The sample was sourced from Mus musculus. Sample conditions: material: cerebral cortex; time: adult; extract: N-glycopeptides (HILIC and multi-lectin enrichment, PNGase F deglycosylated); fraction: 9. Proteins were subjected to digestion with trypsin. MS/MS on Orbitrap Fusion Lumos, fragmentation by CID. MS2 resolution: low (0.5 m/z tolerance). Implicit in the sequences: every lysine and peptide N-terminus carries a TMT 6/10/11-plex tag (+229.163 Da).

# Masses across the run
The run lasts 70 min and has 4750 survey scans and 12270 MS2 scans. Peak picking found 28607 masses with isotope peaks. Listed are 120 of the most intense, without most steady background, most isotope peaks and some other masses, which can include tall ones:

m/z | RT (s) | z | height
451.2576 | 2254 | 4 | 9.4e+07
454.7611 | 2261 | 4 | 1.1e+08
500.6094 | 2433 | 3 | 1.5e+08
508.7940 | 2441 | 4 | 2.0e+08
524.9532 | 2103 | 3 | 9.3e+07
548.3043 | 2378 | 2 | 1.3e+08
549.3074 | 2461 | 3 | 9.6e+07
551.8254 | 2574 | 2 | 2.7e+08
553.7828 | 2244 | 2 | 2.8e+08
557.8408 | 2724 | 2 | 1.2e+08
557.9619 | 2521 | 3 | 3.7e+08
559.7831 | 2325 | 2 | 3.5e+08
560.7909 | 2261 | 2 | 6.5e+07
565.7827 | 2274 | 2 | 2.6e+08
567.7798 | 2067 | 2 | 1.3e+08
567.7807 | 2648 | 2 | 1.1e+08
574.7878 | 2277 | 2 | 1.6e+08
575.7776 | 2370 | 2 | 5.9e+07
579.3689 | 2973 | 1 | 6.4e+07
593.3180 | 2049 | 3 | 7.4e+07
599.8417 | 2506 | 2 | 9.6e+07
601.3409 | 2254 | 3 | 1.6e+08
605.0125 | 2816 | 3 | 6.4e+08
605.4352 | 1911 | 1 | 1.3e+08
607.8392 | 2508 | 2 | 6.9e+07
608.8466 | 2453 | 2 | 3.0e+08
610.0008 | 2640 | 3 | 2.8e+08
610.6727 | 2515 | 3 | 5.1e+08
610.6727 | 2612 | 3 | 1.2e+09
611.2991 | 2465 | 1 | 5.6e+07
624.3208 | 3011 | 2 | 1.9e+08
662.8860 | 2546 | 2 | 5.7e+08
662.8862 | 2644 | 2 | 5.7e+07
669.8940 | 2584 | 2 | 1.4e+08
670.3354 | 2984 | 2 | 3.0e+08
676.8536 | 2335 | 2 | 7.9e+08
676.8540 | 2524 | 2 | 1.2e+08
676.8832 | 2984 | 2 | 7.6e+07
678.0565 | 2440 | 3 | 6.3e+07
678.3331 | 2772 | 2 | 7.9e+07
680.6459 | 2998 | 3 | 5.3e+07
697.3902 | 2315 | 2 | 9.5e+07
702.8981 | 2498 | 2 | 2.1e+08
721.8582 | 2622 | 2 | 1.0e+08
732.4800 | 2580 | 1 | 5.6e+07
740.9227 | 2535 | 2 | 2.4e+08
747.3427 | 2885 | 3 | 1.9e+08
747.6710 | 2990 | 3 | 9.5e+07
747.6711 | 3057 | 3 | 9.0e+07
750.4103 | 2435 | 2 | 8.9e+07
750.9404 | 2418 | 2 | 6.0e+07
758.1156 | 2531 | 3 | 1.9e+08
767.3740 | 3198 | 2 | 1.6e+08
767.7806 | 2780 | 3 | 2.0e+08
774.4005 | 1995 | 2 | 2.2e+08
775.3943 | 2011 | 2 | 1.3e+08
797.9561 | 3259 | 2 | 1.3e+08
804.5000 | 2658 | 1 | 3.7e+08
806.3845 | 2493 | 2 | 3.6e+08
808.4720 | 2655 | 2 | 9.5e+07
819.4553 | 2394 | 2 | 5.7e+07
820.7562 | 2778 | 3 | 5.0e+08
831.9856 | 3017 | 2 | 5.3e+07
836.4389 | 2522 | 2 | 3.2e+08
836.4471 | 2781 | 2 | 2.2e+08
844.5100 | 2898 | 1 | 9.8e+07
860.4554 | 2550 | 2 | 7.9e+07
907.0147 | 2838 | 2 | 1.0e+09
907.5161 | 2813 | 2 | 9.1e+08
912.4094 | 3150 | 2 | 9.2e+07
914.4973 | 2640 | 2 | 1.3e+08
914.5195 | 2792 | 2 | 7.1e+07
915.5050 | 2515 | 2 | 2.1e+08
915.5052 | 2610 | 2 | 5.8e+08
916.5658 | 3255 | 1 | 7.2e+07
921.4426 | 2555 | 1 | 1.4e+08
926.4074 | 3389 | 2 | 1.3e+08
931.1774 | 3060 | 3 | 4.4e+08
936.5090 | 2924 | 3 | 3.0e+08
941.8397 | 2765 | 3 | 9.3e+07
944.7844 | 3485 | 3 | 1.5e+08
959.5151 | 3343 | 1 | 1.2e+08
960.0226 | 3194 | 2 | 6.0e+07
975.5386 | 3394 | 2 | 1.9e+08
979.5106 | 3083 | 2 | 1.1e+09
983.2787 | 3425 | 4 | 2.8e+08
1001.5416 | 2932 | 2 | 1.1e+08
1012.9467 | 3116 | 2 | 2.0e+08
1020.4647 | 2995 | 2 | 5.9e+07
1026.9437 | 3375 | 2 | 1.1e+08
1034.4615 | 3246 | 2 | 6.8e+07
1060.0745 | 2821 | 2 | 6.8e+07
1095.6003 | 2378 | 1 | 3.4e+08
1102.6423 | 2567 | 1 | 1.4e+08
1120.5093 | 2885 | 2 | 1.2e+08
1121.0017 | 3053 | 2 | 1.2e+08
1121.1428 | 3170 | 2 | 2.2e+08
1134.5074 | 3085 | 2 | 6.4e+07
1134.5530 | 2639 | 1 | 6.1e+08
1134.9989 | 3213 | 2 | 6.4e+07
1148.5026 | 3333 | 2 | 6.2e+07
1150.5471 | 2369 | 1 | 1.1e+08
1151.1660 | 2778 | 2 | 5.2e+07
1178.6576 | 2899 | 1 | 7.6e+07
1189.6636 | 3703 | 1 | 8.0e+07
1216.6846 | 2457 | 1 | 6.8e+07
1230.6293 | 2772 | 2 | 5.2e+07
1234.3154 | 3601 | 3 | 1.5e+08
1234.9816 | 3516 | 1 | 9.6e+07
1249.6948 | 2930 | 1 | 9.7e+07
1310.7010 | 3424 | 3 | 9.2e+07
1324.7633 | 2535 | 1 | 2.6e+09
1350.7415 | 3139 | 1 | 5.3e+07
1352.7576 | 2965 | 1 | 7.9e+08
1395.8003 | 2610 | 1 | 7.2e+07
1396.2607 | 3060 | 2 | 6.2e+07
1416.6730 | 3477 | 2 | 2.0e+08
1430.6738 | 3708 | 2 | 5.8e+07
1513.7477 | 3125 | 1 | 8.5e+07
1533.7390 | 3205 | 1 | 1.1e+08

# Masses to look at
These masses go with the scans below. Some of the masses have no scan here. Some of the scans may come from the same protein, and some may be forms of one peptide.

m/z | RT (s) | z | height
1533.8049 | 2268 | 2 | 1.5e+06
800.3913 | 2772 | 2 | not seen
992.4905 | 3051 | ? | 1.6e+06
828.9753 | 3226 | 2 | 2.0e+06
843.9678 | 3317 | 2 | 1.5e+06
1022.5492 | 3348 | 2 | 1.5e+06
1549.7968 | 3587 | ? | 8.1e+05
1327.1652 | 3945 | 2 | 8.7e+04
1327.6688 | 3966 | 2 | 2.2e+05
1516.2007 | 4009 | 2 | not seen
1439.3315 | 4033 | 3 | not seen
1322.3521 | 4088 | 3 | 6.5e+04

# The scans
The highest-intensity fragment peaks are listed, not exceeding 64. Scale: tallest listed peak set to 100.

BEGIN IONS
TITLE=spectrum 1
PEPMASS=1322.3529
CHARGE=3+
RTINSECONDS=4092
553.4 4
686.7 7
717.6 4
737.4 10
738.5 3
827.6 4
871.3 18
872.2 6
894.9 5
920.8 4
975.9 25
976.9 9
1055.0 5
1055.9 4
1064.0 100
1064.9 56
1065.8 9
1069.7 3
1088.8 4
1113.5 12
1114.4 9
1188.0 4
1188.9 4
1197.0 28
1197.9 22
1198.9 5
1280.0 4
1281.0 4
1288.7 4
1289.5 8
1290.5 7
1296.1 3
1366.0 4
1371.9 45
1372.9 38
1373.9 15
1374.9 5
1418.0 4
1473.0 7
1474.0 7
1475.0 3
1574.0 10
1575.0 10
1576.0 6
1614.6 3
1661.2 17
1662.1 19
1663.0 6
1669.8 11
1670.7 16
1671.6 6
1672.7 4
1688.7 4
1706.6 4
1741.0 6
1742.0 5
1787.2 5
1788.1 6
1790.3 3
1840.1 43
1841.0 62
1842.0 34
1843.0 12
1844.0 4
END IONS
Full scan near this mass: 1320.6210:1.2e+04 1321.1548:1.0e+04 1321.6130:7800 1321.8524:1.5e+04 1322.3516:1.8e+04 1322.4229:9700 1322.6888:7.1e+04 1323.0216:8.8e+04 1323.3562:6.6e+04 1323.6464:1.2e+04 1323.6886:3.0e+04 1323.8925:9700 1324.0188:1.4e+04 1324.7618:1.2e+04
Ranked matches:
* QENIINFFEDNFVPEINVTTPSQNEVLEVK, 90%
Source protein: Amphiphysin (Amph, Q7TQF7)
Labelled peaks: 717.6: y4+ | 1371.9: y10+ | 1473.0: y11+ | 1574.0: y12+ | 1787.2: y14+ | 1064.0: y17++ | 1113.5: y18++ | 1366.0: y22++ | 827.6: b5+ | 1088.8: b7+ | 1741.0: b12+ | 871.3: b12++ | 1840.1: b13+ | 1197.0: b18++ | 1372.9: y10+ isotope | 1474.0: y11+ isotope | 1575.0: y12+ isotope | 1742.0: b12+ isotope | 1788.1: y14+ isotope

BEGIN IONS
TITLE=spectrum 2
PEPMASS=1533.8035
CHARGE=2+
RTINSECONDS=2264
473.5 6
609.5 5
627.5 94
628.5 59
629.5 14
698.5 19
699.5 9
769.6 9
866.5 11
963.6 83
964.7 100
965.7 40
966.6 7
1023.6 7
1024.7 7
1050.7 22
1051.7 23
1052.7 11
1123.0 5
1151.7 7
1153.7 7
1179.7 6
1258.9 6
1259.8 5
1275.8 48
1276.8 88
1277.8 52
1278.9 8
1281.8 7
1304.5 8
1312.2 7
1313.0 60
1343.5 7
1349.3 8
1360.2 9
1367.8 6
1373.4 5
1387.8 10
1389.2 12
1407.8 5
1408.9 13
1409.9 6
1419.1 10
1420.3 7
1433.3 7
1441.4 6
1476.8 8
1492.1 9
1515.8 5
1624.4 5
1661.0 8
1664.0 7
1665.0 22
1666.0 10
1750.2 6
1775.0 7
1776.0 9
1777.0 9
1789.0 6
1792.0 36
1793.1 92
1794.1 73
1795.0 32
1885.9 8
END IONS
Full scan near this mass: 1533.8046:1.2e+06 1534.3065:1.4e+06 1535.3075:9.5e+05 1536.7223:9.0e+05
Ranked matches:
* GGTPPQQQQQQQQQPGASPPAAPGPK, 99%
Source protein: Glutaminase kidney isoform, mitochondrial (Gls, D3Z7P3)
Labelled peaks: 473.5: y2+ | 627.5: y4+ | 698.5: y5+ | 769.6: y6+ | 866.5: y7+ | 963.6: y8+ | 1050.7: y9+ | 1275.8: y12+ | 1023.6: b8+ | 1151.7: b9+ | 1407.8: b11+ | 1664.0: b13+ | 1792.0: b14+ | 609.5: y4-H2O+ | 1258.9: y12-NH3+ | 1775.0: b14-NH3+ | 699.5: y5+ isotope | 1259.8: y12-NH3+ isotope | 1776.0: b14-NH3+ isotope

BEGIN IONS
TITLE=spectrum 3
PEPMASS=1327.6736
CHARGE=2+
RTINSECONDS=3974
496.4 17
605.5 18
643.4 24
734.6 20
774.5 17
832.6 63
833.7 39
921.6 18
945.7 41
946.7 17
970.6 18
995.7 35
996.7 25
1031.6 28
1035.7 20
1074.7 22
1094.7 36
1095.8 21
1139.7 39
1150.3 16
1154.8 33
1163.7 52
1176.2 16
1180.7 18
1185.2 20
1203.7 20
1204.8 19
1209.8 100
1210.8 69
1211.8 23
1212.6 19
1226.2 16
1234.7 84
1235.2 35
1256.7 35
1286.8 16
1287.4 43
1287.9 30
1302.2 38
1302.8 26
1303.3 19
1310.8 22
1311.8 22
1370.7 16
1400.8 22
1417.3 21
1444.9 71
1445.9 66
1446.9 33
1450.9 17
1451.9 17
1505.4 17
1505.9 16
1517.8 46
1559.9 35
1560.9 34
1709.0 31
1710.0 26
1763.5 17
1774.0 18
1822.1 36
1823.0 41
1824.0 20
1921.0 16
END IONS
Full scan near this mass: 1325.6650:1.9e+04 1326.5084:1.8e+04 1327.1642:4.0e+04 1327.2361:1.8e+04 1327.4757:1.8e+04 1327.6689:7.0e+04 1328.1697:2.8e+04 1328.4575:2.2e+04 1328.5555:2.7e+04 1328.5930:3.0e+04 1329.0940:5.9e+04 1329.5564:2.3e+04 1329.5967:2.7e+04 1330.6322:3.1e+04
Ranked matches:
* VFEEFNVDLQEELPSLWSSR at M+1, 80%
Source protein: Amphiphysin (Amph, Q7TQF7), if the peptide is right
Labelled peaks: 832.6: y7+ | 945.7: y8+ | 1074.7: y9+ | 1203.7: y10+ | 1444.9: y12+ | 1559.9: y13+ | 605.5: b3+ | 734.6: b4+ | 995.7: b6+ | 1094.7: b7+ | 1209.8: b8+ | 1450.9: b10+ | 1709.0: b12+ | 1822.1: b13+ | 833.7: y7+ isotope | 946.7: y8+ isotope | 996.7: b6+ isotope | 1095.8: b7+ isotope | 1204.8: y10+ isotope | 1210.8: b8+ isotope | 1445.9: y12+ isotope | 1451.9: b10+ isotope | 1560.9: y13+ isotope | 1710.0: b12+ isotope | 1823.0: b13+ isotope

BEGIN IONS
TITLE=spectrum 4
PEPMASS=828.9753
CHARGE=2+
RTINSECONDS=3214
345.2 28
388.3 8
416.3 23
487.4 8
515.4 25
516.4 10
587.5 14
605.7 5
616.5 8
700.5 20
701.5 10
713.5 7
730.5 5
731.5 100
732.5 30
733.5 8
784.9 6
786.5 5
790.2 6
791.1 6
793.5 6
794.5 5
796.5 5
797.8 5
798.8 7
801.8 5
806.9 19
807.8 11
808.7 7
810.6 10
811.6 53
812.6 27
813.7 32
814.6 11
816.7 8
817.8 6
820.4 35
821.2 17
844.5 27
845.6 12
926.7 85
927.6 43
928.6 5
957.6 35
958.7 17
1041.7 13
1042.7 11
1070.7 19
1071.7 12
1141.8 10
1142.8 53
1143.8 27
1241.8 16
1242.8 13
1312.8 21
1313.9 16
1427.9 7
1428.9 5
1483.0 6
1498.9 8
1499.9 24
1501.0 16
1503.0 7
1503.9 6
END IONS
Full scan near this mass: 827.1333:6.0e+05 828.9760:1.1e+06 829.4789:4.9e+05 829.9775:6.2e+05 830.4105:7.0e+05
Ranked matches:
* DAVTDIIIANNLR, 99%
Source protein: Guanine nucleotide-binding protein G(o) subunit alpha (Gnao1, P18872)
Labelled peaks: 516.4: y4+ | 587.5: y5+ | 700.5: y6+ | 813.7: y7+ | 926.7: y8+ | 1041.7: y9+ | 1142.8: y10+ | 1241.8: y11+ | 1312.8: y12+ | 345.2: b1+ | 416.3: b2+ | 515.4: b3+ | 616.5: b4+ | 731.5: b5+ | 844.5: b6+ | 957.6: b7+ | 1070.7: b8+ | 1141.8: b9+ | 1483.0: b12+ | 796.5: y7-NH3+ | 713.5: b5-H2O+ | 388.3: a2+ | 487.4: a3+ | 820.4: prec-H2O++ | 701.5: y6+ isotope | 732.5: b5+ isotope | 814.6: y7+ isotope | 845.6: b6+ isotope | 927.6: y8+ isotope | 958.7: b7+ isotope | 1071.7: b8+ isotope | 1143.8: y10+ isotope | 1242.8: y11+ isotope | 1313.9: y12+ isotope

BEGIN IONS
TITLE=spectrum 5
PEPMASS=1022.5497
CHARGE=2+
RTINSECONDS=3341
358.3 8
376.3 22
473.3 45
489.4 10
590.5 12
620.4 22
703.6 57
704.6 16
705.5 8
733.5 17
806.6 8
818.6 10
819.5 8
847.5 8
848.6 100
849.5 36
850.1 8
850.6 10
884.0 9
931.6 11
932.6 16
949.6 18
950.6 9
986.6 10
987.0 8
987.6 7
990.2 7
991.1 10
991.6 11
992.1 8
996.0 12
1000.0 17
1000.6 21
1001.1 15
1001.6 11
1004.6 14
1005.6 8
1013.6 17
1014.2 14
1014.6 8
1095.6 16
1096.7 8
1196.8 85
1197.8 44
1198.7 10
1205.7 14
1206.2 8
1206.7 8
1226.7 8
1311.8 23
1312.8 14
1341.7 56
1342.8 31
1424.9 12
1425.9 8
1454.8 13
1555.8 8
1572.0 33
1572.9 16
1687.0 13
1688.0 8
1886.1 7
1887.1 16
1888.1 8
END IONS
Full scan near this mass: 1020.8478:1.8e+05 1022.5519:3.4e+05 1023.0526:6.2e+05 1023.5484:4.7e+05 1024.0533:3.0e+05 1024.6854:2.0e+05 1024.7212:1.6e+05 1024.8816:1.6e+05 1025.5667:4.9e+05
Ranked matches:
* QDFLDTYNN(deam)LTLK, 99%
Source protein: UDP-GalNAc:beta-1,3-N-acetylgalactosaminyltransferase 1 (B3galnt1, Q920V1)
Labelled peaks: 376.3: y1+ | 489.4: y2+ | 590.5: y3+ | 703.6: y4+ | 818.6: y5+ | 932.6: y6+ | 1196.8: y8+ | 1311.8: y9+ | 1424.9: y10+ | 1572.0: y11+ | 1687.0: y12+ | 473.3: b2+ | 620.4: b3+ | 733.5: b4+ | 848.6: b5+ | 949.6: b6+ | 1226.7: b8+ | 1341.7: b9+ | 1454.8: b10+ | 1555.8: b11+ | 931.6: b6-H2O+ | 1095.6: y7+ or b7-NH3+ | 1013.6: prec-H2O++ | 704.6: y4+ isotope | 849.5: b5+ isotope | 950.6: b6+ isotope | 1197.8: y8+ isotope | 1312.8: y9+ isotope | 1342.8: b9+ isotope | 1425.9: y10+ isotope | 1572.9: y11+ isotope | 1688.0: y12+ isotope

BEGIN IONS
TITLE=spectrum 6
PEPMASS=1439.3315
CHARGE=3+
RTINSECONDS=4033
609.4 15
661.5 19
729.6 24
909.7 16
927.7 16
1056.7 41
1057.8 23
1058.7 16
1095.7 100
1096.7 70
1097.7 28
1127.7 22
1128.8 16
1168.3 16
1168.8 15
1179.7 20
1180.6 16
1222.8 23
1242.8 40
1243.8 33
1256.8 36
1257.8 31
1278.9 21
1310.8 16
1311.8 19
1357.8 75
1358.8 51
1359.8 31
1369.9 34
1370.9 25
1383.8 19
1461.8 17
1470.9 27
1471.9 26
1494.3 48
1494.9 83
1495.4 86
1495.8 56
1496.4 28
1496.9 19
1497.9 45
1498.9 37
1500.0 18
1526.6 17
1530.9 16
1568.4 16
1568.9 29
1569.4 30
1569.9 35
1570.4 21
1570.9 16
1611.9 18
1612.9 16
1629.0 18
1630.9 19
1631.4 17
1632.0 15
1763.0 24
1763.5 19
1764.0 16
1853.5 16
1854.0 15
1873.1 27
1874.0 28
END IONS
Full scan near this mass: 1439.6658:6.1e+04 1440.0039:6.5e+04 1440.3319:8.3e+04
Ranked matches:
* SLGQNPTEAELQDM(ox)INEVDADGN(deam)GTIDFPEFLTMMAR, 65%
* SLGQNPTEAELQDM(ox)IN(deam)EVDADGNGTIDFPEFLTMMAR, 5%
* SLGQNPTEAELQDM(ox)INEVDADGNGTIDFPEFLTMMAR at M+1, 5%
Source protein: Calmodulin-1 (Calm1, P0DP26), if the peptide is right
Labelled peaks, assuming the first: 609.4: y5+ | 1095.7: y9+ | 1242.8: y10+ | 1357.8: y11+ | 1470.9: y12+ | 1629.0: y14+ | 1222.8: y22++ | 1530.9: y27++ | 1630.9: y29++ | 729.6: b5+ | 927.7: b7+ | 1056.7: b8+ | 1127.7: b9+ | 1256.8: b10+ | 1369.9: b11+ | 1497.9: b12+ | 1873.1: b15+ | 909.7: b7-H2O+ | 1057.8: b8+ isotope | 1096.7: y9+ isotope | 1128.8: b9+ isotope | 1243.8: y10+ isotope | 1257.8: b10+ isotope | 1358.8: y11+ isotope | 1370.9: b11+ isotope | 1471.9: y12+ isotope | 1498.9: b12+ isotope | 1874.0: b15+ isotope

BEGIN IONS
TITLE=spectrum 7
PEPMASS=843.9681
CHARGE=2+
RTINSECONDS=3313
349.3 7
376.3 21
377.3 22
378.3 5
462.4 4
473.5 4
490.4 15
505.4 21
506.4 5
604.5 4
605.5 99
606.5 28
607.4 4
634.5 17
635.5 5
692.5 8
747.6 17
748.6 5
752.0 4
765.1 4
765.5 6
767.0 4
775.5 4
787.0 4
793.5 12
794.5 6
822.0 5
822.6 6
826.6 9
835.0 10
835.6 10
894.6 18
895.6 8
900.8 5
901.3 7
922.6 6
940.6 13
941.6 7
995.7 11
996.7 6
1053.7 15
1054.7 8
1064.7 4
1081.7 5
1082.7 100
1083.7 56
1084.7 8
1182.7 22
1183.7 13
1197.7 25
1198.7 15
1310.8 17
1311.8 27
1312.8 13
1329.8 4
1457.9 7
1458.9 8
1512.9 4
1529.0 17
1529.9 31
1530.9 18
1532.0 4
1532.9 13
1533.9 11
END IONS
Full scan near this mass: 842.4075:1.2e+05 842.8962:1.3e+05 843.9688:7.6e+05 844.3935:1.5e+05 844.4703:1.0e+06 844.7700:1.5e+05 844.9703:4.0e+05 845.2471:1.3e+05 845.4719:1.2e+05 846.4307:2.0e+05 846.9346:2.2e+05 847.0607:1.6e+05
Ranked matches:
* FIN(deam)STFLEQ(deam)K, 99%
Source protein: Synaptic vesicle glycoprotein 2B (Sv2b, Q8BG39)
Labelled peaks: 376.3: y1+ | 505.4: y2+ | 634.5: y3+ | 747.6: y4+ | 894.6: y5+ | 995.7: y6+ | 1082.7: y7+ | 1197.7: y8+ | 1310.8: y9+ | 377.3: b1+ | 490.4: b2+ | 605.5: b3+ | 692.5: b4+ | 793.5: b5+ | 940.6: b6+ | 1053.7: b7+ | 1182.7: b8+ | 1311.8: b9+ | 1064.7: y7-H2O+ | 775.5: b5-H2O+ | 922.6: b6-H2O+ | 349.3: a1+ | 462.4: a2+ | 765.5: a5+ | 835.0: prec-H2O++ | 378.3: b1+ isotope | 506.4: y2+ isotope | 606.5: b3+ isotope | 635.5: y3+ isotope | 748.6: y4+ isotope | 794.5: b5+ isotope | 895.6: y5+ isotope | 941.6: b6+ isotope | 996.7: y6+ isotope | 1054.7: b7+ isotope | 1083.7: y7+ isotope | 1183.7: b8+ isotope | 1198.7: y8+ isotope | 1312.8: b9+ isotope

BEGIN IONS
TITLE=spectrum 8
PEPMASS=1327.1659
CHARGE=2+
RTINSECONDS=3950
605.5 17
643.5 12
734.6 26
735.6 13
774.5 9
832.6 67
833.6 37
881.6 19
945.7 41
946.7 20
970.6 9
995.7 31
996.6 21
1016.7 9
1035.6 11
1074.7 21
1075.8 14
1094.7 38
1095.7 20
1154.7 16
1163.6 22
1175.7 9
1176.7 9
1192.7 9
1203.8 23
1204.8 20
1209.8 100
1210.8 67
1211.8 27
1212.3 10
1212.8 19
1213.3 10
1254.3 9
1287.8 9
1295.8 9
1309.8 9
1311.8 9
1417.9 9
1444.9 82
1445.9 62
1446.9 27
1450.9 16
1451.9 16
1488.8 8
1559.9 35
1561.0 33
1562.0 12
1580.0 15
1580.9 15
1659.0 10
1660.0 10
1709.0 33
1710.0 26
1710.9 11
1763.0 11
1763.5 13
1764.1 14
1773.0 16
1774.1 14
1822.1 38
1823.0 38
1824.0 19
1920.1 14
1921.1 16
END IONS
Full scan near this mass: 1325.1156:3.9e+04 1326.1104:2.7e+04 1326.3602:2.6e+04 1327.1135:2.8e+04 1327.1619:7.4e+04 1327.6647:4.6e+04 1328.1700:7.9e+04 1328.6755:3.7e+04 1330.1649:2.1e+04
Ranked matches:
* VFEEFNVDLQEELPSLWSSR, 99%
Source protein: Amphiphysin (Amph, Q7TQF7)
Labelled peaks: 832.6: y7+ | 945.7: y8+ | 1074.7: y9+ | 1203.8: y10+ | 1444.9: y12+ | 1559.9: y13+ | 1659.0: y14+ | 1773.0: y15+ | 1920.1: y16+ | 605.5: b3+ | 734.6: b4+ | 881.6: b5+ | 995.7: b6+ | 1094.7: b7+ | 1209.8: b8+ | 1450.9: b10+ | 1580.0: b11+ | 1709.0: b12+ | 1822.1: b13+ | 1192.7: b8-NH3+ | 833.6: y7+ isotope | 946.7: y8+ isotope | 996.6: b6+ isotope | 1075.8: y9+ isotope | 1095.7: b7+ isotope | 1204.8: y10+ isotope | 1210.8: b8+ isotope | 1445.9: y12+ isotope | 1451.9: b10+ isotope | 1561.0: y13+ isotope | 1580.9: b11+ isotope | 1660.0: y14+ isotope | 1710.0: b12+ isotope | 1774.1: y15+ isotope | 1823.0: b13+ isotope | 1921.1: y16+ isotope

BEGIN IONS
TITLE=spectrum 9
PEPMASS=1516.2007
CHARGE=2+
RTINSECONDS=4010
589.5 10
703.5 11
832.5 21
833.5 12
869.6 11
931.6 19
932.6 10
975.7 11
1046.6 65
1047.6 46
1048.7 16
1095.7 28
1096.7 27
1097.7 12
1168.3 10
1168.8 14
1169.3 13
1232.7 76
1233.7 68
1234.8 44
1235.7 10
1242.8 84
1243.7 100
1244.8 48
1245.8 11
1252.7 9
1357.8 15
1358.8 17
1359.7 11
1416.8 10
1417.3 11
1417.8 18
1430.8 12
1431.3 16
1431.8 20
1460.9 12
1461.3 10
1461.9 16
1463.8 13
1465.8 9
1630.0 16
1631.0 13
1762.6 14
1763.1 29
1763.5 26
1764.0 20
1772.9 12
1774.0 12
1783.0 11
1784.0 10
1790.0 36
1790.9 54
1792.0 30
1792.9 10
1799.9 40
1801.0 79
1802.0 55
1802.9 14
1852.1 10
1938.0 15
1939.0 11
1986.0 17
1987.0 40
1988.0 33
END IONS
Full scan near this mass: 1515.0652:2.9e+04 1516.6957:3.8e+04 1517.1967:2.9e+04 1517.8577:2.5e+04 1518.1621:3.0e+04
Ranked matches:
* DMINEVDADGNGTIDFPEFLTMMAR, 90%
Source protein: Calmodulin-1 (Calm1, P0DP26)
Labelled peaks: 869.6: y7+ | 1095.7: y9+ | 1242.8: y10+ | 1357.8: y11+ | 1799.9: y16+ | 1986.0: y18+ | 589.5: b3+ | 703.5: b4+ | 832.5: b5+ | 931.6: b6+ | 1046.6: b7+ | 1232.7: b9+ | 1460.9: b12+ | 1790.0: b15+ | 1772.9: b15-NH3+ | 833.5: b5+ isotope | 932.6: b6+ isotope | 1047.6: b7+ isotope | 1233.7: b9+ isotope | 1774.0: b15-NH3+ isotope

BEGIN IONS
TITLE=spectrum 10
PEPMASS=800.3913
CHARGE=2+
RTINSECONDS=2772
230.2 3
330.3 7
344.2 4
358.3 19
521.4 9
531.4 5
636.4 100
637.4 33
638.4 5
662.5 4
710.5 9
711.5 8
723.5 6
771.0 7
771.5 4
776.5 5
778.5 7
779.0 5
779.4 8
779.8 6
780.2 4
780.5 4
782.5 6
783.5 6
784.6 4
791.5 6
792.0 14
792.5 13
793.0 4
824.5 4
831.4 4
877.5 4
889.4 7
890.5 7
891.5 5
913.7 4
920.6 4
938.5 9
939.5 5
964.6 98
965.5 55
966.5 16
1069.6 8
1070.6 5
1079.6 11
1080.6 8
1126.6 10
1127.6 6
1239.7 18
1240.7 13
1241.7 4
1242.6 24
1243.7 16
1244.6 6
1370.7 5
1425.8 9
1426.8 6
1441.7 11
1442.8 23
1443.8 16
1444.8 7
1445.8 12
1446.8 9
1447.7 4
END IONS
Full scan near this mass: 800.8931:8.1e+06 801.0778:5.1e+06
Ranked matches:
* QYN(deam)STNMGLWR, 99%
Source protein: Transmembrane protein 178B (Tmem178b, A0A5F8MQ13)
Labelled peaks: 531.4: y4+ | 662.5: y5+ | 776.5: y6+ | 877.5: y7+ | 964.6: y8+ | 1079.6: y9+ | 1242.6: y10+ | 358.3: b1+ | 521.4: b2+ | 636.4: b3+ | 723.5: b4+ | 824.5: b5+ | 938.5: b6+ | 1069.6: b7+ | 1126.6: b8+ | 1239.7: b9+ | 1425.8: b10+ | 344.2: y2-NH3+ | 920.6: b6-H2O+ | 330.3: a1+ | 791.5: prec-H2O++ | 637.4: b3+ isotope | 939.5: b6+ isotope | 965.5: y8+ isotope | 1070.6: b7+ isotope | 1080.6: y9+ isotope | 1127.6: b8+ isotope | 1240.7: b9+ isotope | 1243.7: y10+ isotope | 1426.8: b10+ isotope

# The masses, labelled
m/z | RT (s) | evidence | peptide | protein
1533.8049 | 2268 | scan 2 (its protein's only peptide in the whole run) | GGTPPQQQQQQQQQPGASPPAAPGPK | Gls (rests on one peptide)
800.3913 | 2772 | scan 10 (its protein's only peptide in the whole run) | QYN(deam)STNMGLWR | Tmem178b (rests on one peptide)
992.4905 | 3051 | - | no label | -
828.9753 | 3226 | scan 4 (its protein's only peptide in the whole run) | DAVTDIIIANNLR | Gnao1 (rests on one peptide)
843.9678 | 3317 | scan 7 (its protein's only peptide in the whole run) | FIN(deam)STFLEQ(deam)K | Sv2b (rests on one peptide)
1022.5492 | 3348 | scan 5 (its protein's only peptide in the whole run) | QDFLDTYNN(deam)LTLK | B3galnt1 (rests on one peptide)
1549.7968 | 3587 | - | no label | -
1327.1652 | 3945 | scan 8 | VFEEFNVDLQEELPSLWSSR | Amph
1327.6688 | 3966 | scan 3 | VFEEFNVDLQEELPSLWSSR at M+1 (uncertain) | Amph, if the peptide is right
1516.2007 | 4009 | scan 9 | DMINEVDADGNGTIDFPEFLTMMAR | Calm1
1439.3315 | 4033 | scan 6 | SLGQNPTEAELQDM(ox)INEVDADGN(deam)GTIDFPEFLTMMAR (uncertain) | Calm1, if the peptide is right
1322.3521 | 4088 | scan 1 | QENIINFFEDNFVPEINVTTPSQNEVLEVK | Amph

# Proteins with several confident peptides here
- Scans 1 and 8: 2 peptides of Amphiphysin (Amph, Q7TQF7). These scans cover residues 179-198 and 317-346 of its 686 residues. Scan 3 may belong here too.